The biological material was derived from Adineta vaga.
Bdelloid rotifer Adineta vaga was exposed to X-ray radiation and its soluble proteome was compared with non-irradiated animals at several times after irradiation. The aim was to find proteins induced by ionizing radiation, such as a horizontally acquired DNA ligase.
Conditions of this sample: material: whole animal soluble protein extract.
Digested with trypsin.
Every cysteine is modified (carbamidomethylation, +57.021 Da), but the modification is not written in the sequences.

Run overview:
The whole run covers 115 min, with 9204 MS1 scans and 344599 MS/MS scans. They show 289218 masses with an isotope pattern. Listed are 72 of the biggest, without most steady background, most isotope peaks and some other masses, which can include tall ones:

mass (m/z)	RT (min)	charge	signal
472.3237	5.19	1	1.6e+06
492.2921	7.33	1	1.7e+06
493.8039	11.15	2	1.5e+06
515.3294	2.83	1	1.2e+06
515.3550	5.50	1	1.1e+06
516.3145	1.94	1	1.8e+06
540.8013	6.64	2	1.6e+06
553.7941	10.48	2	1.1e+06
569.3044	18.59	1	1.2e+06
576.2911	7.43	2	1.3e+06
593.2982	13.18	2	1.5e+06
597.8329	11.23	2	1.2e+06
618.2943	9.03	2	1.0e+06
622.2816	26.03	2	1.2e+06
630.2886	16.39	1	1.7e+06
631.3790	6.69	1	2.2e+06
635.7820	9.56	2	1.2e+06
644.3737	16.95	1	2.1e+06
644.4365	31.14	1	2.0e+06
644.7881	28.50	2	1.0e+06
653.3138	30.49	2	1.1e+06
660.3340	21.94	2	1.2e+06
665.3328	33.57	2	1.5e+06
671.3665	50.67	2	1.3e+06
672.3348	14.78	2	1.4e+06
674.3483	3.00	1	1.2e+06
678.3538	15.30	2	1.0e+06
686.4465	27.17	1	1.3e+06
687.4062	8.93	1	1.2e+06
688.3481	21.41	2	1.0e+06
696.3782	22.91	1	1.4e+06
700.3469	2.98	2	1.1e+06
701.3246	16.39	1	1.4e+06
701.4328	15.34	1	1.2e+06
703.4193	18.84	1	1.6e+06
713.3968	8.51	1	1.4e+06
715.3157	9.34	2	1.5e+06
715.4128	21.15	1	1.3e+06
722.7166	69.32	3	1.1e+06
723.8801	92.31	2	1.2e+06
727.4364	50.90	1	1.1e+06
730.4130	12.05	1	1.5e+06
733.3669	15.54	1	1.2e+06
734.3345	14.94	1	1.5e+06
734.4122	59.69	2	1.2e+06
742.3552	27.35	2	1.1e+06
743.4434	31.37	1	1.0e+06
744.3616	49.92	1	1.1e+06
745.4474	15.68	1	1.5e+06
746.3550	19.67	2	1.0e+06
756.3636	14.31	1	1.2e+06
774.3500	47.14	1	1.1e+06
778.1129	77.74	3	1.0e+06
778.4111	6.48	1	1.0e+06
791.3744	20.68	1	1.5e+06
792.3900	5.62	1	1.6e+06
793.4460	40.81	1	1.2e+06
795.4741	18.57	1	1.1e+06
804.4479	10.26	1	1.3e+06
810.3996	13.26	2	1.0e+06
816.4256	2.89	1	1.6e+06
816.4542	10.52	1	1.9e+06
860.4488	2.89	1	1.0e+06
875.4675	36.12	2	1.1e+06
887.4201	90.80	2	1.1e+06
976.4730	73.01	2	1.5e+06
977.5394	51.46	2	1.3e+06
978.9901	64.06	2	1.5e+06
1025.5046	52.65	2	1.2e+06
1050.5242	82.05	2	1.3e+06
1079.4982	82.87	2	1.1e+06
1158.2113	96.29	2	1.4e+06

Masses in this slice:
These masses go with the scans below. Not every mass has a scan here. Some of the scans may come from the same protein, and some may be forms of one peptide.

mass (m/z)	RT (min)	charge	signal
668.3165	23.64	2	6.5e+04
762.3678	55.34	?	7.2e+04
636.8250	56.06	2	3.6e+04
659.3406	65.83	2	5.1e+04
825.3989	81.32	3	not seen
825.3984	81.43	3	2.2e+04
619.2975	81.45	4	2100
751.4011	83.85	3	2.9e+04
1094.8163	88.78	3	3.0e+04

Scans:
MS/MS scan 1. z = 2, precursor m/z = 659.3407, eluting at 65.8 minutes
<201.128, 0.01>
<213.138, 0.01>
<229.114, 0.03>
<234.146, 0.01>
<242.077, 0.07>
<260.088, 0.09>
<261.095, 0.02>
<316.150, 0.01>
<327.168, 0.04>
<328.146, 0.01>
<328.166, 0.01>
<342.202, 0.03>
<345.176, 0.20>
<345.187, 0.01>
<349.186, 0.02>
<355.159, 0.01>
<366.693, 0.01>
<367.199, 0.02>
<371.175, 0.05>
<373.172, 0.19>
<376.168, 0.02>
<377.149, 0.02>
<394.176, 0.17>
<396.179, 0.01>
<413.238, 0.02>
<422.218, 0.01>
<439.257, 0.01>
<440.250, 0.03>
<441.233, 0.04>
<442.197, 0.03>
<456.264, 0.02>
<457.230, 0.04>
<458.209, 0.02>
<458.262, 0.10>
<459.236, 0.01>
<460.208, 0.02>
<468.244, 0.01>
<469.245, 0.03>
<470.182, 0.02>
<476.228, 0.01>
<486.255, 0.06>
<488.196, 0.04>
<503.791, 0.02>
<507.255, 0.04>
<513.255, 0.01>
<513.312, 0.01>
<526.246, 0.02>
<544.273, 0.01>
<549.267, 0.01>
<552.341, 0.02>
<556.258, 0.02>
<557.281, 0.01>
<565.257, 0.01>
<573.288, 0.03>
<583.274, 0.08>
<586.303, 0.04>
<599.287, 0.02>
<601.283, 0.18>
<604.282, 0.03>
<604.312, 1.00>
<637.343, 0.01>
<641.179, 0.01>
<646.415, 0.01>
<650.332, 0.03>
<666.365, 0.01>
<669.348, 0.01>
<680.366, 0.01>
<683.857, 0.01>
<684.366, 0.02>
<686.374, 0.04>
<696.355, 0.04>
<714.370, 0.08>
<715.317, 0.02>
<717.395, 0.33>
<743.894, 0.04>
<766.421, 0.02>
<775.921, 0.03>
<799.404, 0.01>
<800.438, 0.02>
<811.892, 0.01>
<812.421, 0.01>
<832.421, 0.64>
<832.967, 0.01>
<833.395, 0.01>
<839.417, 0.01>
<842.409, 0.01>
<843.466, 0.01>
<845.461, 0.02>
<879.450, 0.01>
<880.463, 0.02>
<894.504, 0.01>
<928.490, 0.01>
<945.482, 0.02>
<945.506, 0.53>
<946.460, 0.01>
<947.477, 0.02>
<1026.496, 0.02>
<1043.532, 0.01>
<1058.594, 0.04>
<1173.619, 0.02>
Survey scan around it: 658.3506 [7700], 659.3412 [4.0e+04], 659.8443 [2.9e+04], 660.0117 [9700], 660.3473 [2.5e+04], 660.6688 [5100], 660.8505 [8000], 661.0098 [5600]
Peak assignments:
mz,ion
234.146,y2 +SK
394.176,y3 +C
507.255,y4 +L
604.312,y5 +P
717.395,y6 +I
832.421,y7 +D
945.506,y8 +L
1058.594,y9 +I
1173.619,y10 +D
260.088,b3 +GSD
373.172,b4 +I
486.255,b5 +L
601.283,b6 +D
714.370,b7 +I
376.168,y3-H2O
377.149,y3-NH3
586.303,y5-H2O
928.490,y8-NH3
242.077,b3-H2O
355.159,b4-H2O
468.244,b5-H2O
583.274,b6-H2O
696.355,b7-H2O
345.176,a4
458.262,a5
573.288,a6
686.374,a7
650.332,prec-H2O++
316.150,SDI internal
342.202,DIL internal
371.175,PLC internal
439.257,LDIP internal
457.230,DILD internal
458.209,PLCS internal
Rank 1: GSDILDIPLCSK (0.99)
From: Uncharacterized protein (XAT740_LOCUS21779, A0A814TVE0, Adineta ricciae)

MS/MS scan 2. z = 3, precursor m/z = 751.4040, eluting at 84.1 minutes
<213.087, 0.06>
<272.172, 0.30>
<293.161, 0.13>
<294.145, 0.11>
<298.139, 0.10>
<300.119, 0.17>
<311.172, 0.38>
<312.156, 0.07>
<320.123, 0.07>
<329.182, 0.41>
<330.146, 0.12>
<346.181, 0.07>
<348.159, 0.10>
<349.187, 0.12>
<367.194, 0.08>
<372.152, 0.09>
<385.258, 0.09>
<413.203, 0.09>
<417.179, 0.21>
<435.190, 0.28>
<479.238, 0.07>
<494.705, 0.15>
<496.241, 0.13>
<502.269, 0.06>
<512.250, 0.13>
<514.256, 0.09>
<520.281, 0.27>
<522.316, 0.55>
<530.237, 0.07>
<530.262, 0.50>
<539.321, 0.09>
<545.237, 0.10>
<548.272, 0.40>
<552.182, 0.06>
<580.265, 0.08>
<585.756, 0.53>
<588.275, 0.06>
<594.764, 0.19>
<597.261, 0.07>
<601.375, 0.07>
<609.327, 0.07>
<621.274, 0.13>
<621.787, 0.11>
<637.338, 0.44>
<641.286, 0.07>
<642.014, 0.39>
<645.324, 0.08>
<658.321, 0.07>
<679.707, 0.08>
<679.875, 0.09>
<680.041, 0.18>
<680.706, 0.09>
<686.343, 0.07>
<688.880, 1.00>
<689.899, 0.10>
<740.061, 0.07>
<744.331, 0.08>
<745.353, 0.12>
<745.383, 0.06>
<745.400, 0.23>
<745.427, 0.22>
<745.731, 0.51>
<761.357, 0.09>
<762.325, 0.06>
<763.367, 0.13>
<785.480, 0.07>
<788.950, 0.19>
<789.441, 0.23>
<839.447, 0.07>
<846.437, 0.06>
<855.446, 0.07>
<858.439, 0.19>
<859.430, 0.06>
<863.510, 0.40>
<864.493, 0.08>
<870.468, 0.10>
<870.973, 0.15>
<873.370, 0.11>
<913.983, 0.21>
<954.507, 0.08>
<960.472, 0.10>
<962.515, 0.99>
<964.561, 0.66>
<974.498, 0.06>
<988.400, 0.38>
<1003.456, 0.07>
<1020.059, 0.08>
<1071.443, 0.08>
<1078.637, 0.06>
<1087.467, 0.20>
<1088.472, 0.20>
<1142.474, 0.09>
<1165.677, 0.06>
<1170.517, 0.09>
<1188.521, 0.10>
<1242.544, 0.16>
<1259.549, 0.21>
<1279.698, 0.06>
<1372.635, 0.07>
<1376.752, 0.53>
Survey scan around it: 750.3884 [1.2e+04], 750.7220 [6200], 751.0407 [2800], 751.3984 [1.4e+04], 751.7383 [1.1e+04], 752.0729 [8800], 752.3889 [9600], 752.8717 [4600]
Peak assignments: nothing assigned
Rank 1: unidentified

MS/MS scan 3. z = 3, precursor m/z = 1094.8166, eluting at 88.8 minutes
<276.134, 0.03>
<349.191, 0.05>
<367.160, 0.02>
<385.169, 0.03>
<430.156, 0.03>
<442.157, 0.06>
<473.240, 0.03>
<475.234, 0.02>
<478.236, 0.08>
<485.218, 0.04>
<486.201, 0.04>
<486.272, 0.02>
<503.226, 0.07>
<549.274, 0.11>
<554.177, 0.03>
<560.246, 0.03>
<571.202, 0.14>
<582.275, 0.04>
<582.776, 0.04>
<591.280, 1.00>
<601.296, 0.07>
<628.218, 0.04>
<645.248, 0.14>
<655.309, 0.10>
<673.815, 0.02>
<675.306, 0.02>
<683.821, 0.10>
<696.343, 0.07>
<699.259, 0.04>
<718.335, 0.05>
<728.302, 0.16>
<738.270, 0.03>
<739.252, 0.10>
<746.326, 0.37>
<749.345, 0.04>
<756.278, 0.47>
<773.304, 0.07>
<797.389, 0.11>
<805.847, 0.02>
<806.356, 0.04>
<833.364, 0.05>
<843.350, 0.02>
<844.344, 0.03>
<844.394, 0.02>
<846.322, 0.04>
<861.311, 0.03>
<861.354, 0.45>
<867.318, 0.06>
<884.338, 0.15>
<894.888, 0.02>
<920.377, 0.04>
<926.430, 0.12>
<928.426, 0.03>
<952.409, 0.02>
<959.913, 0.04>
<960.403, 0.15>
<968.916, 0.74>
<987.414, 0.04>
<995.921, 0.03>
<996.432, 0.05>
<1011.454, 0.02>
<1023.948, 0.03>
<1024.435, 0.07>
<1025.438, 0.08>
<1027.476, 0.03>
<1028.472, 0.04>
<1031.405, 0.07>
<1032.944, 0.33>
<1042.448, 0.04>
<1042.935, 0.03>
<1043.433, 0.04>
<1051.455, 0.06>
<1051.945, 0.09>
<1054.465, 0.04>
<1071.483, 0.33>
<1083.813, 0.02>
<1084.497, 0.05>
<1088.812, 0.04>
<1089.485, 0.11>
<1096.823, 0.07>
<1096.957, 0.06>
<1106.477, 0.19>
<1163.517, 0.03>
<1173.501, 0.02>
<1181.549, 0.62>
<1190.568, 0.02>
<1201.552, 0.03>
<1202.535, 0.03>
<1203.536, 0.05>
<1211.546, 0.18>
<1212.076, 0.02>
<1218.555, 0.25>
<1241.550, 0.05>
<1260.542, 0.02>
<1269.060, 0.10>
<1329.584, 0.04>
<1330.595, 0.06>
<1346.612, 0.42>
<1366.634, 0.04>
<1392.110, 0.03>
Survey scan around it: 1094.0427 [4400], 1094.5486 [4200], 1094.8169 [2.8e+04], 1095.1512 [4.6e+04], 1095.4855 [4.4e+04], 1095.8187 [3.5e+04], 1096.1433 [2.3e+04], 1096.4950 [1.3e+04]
Peak assignments: nothing assigned
Rank 1: unidentified

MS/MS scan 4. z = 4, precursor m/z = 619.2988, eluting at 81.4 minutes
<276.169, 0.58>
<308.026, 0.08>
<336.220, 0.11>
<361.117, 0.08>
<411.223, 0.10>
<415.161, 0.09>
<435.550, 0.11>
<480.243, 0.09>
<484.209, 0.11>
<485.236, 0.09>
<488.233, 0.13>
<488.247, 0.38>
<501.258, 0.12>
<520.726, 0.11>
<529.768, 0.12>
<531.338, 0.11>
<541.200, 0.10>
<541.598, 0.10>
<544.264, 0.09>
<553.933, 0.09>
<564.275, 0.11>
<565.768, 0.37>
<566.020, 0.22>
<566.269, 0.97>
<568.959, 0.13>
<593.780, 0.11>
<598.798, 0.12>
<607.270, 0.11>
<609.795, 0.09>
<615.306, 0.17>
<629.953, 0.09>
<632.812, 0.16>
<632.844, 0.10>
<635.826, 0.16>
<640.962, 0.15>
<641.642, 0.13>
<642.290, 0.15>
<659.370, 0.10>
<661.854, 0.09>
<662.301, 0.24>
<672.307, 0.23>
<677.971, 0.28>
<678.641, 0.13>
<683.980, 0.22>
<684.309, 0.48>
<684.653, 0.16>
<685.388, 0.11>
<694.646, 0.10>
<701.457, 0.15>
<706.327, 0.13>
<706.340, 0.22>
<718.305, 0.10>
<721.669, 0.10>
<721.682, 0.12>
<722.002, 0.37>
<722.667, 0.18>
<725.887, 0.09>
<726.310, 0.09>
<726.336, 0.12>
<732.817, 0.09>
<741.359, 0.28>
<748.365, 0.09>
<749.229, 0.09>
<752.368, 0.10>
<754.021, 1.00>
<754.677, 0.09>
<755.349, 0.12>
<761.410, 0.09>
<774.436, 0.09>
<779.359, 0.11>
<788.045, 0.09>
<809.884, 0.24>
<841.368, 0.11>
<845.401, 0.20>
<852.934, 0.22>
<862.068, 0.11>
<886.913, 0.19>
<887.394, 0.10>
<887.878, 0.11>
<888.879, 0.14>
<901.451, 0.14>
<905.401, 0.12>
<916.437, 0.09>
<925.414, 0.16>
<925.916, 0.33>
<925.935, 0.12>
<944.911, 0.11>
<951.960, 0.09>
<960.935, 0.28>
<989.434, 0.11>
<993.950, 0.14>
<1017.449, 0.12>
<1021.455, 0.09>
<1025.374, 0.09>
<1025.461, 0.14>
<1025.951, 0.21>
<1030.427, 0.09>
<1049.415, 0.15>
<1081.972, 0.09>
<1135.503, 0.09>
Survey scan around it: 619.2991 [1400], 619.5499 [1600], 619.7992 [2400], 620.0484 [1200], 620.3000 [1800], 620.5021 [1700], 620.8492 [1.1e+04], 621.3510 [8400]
Peak assignments:
mz,ion
276.169,y2 +TR
488.247,y4 +PD
501.258,y8++
741.359,y12++
809.884,y13++ +H
845.401,y14++ +A
925.414,y15++ +C
960.935,y16++ +A
640.962,y16+++
1025.461,y17++ +E
683.980,y17+++
721.669,y18+++ +L
754.021,y19+++ +P
565.768,y19++++
488.233,b9-H2O++
361.117,EAC internal
411.223,PLEA internal
642.290,PLEACA internal
566.020,y19++++ M+1
684.309,y17+++ M+1
925.916,y15++ M+1
Rank 1: LTPLEACAHAFFDELRDPDTR (0.99)
From: Protein kinase domain-containing protein (XAT740_LOCUS58288, A0A816G2M7, Adineta ricciae)

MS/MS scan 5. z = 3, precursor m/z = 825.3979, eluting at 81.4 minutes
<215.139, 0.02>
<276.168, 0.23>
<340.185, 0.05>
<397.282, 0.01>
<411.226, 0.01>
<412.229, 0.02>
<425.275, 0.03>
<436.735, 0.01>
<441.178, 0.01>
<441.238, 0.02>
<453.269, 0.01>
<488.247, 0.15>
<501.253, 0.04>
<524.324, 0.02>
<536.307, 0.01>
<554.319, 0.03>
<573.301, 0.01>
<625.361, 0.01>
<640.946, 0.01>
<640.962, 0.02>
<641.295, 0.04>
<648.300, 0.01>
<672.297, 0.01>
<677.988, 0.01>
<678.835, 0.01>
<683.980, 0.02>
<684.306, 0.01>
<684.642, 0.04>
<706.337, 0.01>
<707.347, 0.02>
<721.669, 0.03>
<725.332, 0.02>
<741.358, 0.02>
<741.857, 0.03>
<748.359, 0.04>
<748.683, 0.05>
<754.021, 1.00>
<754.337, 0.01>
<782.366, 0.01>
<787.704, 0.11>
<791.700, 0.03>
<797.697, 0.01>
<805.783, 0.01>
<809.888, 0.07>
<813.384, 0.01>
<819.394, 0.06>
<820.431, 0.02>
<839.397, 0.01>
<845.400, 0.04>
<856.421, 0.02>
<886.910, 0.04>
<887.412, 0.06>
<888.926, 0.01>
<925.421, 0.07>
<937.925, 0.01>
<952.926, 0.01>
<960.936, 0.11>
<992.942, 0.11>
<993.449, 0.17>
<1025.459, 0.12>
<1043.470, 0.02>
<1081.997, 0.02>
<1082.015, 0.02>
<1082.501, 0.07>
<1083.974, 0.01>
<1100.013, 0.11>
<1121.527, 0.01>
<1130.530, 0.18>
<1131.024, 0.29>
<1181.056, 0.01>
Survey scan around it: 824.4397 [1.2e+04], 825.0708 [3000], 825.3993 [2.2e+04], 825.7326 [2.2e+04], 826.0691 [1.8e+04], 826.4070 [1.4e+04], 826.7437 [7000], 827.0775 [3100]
Same neutral mass as scan 4, at another charge and at about the same time. The peaks in common include that scan's y12++, y13++, y14++, y15++, y16++, y17++, y18+++ and y19+++.
Peak assignments:
mz,ion
276.168,y2 +TR
488.247,y4 +PD
436.735,y7++ +LRD
501.253,y8++ +E
741.358,y12++
809.888,y13++ +H
845.400,y14++ +A
925.421,y15++ +C
960.936,y16++ +A
1025.459,y17++ +E
1081.997,y18++ +L
721.669,y18+++
1130.530,y19++ +P
754.021,y19+++
1181.056,y20++ +T
787.704,y20+++
215.139,b2 +LT
425.275,b4 +PL
554.319,b5 +E
625.361,b6 +A
856.421,b8 +CA
1100.013,b19++
1121.527,y19-H2O++
536.307,b5-H2O
397.282,a4
819.394,prec-H2O+++
340.185,PLE internal
411.226,PLEA internal
441.238,TPLE internal
741.857,y12++ M+1
1131.024,y19++ M+1
Rank 1: LTPLEACAHAFFDELRDPDTR (0.99)
From: Protein kinase domain-containing protein (XAT740_LOCUS58288, A0A816G2M7, Adineta ricciae)

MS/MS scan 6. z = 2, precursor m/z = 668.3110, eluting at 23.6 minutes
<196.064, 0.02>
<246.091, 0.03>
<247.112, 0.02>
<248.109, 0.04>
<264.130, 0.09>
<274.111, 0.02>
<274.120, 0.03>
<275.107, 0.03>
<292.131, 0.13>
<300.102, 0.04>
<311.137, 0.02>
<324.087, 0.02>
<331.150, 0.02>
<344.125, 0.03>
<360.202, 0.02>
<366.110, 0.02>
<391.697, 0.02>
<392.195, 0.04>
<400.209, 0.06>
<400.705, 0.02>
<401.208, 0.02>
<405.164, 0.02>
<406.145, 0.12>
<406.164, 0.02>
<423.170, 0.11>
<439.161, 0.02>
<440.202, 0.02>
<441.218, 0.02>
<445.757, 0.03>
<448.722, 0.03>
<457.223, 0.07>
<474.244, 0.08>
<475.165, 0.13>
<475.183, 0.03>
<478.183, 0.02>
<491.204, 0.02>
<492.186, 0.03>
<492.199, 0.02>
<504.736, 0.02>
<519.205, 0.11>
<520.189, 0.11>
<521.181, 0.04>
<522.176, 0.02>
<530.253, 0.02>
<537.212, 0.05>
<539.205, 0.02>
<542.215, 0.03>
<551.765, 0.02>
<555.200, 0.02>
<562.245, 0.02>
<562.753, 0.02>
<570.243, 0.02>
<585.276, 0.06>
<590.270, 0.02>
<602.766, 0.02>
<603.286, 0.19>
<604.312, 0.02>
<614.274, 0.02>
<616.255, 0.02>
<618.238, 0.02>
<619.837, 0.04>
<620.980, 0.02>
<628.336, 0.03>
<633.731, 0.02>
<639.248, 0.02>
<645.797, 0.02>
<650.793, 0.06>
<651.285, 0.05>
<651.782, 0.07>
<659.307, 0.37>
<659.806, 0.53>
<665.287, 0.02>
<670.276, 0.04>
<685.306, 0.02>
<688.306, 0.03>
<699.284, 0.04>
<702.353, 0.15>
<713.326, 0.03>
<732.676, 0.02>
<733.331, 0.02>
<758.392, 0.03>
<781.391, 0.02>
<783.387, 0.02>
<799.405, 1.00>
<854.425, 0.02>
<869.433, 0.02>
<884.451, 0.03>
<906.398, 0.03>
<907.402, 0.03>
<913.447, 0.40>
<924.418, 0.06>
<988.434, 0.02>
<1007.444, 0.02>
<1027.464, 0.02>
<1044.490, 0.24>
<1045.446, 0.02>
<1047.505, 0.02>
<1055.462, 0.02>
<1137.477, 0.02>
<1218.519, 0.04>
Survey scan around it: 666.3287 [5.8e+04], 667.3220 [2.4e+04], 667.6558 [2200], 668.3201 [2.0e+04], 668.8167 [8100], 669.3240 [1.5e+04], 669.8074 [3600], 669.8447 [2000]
Peak assignments:
mz,ion
360.202,y3 +QGR
474.244,y4 +N
603.286,y5 +E
702.353,y6 +V
799.405,y7 +P
400.209,y7++
913.447,y8 +N
457.223,y8++
1044.490,y9 +M
292.131,b2 +QY
423.170,b3 +M
537.212,b4 +N
733.331,b6 +PV
585.276,y5-H2O
781.391,y7-H2O
391.697,y7-NH3++
448.722,y8-NH3++
1027.464,y9-NH3
274.120,b2-H2O
275.107,b2-NH3
405.164,b3-H2O
406.145,b3-NH3
519.205,b4-H2O
520.189,b4-NH3
616.255,b5-H2O
264.130,a2
659.307,prec-H2O++
659.806,prec-NH3++
246.091,MN internal
Rank 1: QYMNPVENQGR (0.99)
From: Uncharacterized protein (XAT740_LOCUS21779, A0A814TVE0, Adineta ricciae)

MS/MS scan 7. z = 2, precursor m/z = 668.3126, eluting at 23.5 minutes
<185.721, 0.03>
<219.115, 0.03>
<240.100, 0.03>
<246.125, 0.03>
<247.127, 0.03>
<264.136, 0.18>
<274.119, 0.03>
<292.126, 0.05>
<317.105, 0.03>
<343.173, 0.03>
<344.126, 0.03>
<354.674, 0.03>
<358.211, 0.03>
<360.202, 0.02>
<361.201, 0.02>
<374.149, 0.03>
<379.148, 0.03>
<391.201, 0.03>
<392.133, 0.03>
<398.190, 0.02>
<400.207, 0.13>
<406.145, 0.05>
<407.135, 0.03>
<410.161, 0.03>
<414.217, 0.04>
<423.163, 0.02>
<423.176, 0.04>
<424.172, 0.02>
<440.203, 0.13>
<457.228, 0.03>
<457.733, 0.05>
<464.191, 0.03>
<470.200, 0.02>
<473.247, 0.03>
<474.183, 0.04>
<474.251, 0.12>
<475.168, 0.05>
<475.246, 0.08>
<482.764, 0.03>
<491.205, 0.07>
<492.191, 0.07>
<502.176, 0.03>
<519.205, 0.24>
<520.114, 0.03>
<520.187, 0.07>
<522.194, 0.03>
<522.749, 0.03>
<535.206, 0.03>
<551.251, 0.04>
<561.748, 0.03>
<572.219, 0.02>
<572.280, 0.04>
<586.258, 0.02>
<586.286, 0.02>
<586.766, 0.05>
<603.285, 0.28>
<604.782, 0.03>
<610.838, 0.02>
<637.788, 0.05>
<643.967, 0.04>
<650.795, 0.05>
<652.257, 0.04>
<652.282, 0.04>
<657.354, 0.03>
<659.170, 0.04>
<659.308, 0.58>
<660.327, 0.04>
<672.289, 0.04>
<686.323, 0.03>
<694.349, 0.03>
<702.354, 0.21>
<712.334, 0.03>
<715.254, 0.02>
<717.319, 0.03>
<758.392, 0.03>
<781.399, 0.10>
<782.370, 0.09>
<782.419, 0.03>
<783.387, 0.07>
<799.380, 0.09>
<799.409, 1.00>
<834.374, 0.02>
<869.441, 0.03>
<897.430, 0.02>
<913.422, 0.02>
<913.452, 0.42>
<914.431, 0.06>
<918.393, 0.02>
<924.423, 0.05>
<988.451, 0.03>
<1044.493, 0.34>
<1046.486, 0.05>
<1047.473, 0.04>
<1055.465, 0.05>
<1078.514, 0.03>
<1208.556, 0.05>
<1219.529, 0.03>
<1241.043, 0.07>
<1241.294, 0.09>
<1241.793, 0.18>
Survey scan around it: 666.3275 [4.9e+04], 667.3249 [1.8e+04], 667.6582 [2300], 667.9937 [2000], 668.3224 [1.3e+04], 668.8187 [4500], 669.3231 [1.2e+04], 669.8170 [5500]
The same precursor as scan 6 and at about the same time. Shared peaks include that scan's y3, y5, y6, y7, y7++, y8, y8++ and y9.
Peak assignments:
mz,ion
360.202,y3 +QGR
603.285,y5 +EN
702.354,y6 +V
799.409,y7 +P
400.207,y7++
913.452,y8 +N
457.228,y8++
1044.493,y9 +M
522.749,y9++
292.126,b2 +QY
423.176,b3 +M
343.173,y3-NH3
586.258,y5-NH3
781.399,y7-H2O
391.201,y7-H2O++
274.119,b2-H2O
406.145,b3-NH3
519.205,b4-H2O
520.187,b4-NH3
264.136,a2
659.308,prec-H2O++
Rank 1: QYMNPVENQGR (0.99)
From: Uncharacterized protein (XAT740_LOCUS21779, A0A814TVE0, Adineta ricciae)

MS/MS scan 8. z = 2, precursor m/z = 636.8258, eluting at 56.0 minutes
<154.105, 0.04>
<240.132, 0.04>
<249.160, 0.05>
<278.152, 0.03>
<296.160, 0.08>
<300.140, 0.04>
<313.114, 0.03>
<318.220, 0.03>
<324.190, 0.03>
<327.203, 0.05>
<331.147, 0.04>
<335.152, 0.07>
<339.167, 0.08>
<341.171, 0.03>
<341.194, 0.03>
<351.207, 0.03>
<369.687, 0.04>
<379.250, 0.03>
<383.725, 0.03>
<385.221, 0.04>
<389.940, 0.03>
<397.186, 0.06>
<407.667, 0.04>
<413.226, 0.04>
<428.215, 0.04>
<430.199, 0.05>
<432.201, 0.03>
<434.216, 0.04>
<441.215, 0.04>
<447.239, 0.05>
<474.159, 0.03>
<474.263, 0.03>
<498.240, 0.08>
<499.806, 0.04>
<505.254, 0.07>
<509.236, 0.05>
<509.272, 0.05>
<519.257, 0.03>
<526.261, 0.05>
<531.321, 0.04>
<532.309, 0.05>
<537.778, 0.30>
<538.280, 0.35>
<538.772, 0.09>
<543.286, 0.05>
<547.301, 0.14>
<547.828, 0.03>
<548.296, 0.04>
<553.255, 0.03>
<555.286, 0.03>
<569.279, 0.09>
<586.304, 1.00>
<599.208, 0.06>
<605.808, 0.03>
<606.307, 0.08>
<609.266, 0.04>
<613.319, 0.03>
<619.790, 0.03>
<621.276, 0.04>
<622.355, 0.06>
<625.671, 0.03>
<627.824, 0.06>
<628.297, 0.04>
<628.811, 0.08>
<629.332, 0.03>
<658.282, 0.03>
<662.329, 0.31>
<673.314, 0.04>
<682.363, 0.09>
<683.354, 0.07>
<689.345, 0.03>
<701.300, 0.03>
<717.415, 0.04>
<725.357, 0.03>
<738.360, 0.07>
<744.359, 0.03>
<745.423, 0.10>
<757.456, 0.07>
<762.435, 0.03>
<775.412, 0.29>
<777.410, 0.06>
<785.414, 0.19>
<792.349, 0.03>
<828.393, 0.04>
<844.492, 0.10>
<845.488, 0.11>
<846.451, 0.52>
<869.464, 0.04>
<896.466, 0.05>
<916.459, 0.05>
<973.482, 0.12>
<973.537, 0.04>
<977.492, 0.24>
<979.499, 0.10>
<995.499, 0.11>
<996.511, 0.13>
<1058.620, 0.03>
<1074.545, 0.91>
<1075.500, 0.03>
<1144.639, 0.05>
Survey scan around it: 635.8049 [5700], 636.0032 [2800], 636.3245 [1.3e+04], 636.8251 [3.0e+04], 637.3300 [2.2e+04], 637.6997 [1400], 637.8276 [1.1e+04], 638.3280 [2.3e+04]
Peak assignments:
mz,ion
335.152,y2 +CR
434.216,y3 +V
547.301,y4 +L
662.329,y5 +D
775.412,y6 +I
846.451,y7 +A
977.492,y8 +M
1074.545,y9 +P
537.778,y9++
586.304,y10++ +P
296.160,b3 +TPP
498.240,b5 +MA
278.152,b3-H2O
627.824,prec-H2O++
300.140,PMA internal
538.280,y9++ M+1
Rank 1: TPPMAIDLVCR (0.99)
From: Protein kinase domain-containing protein (XAT740_LOCUS58288, A0A816G2M7, Adineta ricciae)

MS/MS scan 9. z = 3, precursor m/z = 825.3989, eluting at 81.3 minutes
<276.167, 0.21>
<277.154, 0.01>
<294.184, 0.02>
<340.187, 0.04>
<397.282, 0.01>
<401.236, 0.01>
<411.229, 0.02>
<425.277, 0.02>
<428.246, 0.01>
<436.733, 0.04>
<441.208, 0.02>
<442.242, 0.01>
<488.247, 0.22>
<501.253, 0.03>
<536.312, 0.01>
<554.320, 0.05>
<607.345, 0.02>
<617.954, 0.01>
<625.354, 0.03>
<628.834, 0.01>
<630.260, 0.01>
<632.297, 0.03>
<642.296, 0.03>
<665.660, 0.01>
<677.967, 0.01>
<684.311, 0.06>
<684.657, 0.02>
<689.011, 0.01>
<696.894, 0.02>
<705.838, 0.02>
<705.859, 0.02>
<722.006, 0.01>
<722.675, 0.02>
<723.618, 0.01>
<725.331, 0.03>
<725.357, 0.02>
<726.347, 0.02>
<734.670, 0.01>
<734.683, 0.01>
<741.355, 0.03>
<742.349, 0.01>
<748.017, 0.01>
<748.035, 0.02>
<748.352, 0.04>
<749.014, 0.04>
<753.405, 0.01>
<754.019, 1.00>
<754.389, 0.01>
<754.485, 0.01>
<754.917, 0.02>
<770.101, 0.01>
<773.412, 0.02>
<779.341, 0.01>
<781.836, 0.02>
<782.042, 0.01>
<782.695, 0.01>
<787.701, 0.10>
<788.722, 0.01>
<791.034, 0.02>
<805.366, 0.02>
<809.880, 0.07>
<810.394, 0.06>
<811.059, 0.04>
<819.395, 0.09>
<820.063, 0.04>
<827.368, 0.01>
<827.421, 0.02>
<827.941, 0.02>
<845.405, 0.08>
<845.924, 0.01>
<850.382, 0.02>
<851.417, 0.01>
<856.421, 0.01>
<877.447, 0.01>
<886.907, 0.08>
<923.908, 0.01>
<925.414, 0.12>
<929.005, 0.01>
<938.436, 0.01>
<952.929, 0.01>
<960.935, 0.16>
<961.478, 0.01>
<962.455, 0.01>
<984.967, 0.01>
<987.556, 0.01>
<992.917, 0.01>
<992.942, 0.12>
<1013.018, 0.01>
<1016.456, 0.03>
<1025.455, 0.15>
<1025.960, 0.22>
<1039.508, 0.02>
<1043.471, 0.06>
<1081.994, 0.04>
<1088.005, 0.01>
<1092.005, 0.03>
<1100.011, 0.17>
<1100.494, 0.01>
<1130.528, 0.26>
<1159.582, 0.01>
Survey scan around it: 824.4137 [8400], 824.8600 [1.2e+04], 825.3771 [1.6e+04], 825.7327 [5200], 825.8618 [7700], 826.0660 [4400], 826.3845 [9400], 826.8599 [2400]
The same precursor as scan 5 and at about the same time. The peaks in common include that scan's y14++, y15++, y16++, y17++, y18++, y19++, y19+++ and y20+++.
Peak assignments:
mz,ion
276.167,y2 +TR
488.247,y4 +PD
436.733,y7++ +LRD
501.253,y8++ +E
632.297,y10++ +FD
705.838,y11++ +F
741.355,y12++ +A
809.880,y13++ +H
845.405,y14++ +A
925.414,y15++ +C
960.935,y16++ +A
1025.455,y17++ +E
1081.994,y18++ +L
1130.528,y19++ +P
754.019,y19+++
787.701,y20+++ +T
425.277,b4
554.320,b5 +E
625.354,b6 +A
856.421,b8 +CA
1100.011,b19++
742.349,y6-NH3
1016.456,y17-H2O++
294.184,b3-H2O
536.312,b5-H2O
607.345,b6-H2O
984.967,b17-H2O++
397.282,a4
819.395,prec-H2O+++
340.187,PLE internal
1025.960,y17++ M+1
Rank 1: LTPLEACAHAFFDELRDPDTR (0.99)
From: Protein kinase domain-containing protein (XAT740_LOCUS58288, A0A816G2M7, Adineta ricciae)

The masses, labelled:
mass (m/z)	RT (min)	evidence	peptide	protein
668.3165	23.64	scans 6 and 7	QYMNPVENQGR	Uncharacterized protein (A0A814TVE0)
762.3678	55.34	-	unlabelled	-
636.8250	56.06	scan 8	TPPMAIDLVCR	Protein kinase domain-containing protein (A0A816G2M7)
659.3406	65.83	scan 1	GSDILDIPLCSK	Uncharacterized protein (A0A814TVE0)
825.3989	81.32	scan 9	LTPLEACAHAFFDELRDPDTR	Protein kinase domain-containing protein (A0A816G2M7)
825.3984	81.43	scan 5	LTPLEACAHAFFDELRDPDTR	Protein kinase domain-containing protein (A0A816G2M7)
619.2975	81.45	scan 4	LTPLEACAHAFFDELRDPDTR	Protein kinase domain-containing protein (A0A816G2M7)
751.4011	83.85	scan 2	unlabelled	-
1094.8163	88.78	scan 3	unlabelled	-

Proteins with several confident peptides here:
- Scans 1, 6 and 7: 2 peptides of Uncharacterized protein (XAT740_LOCUS21779, A0A814TVE0, Adineta ricciae). These scans cover residues 224-234 and 363-374 of its 431 residues.
- Scans 4, 5, 8 and 9: 2 peptides of Protein kinase domain-containing protein (XAT740_LOCUS58288, A0A816G2M7, Adineta ricciae). These scans cover residues 302-312 and 322-342 of its 477 residues.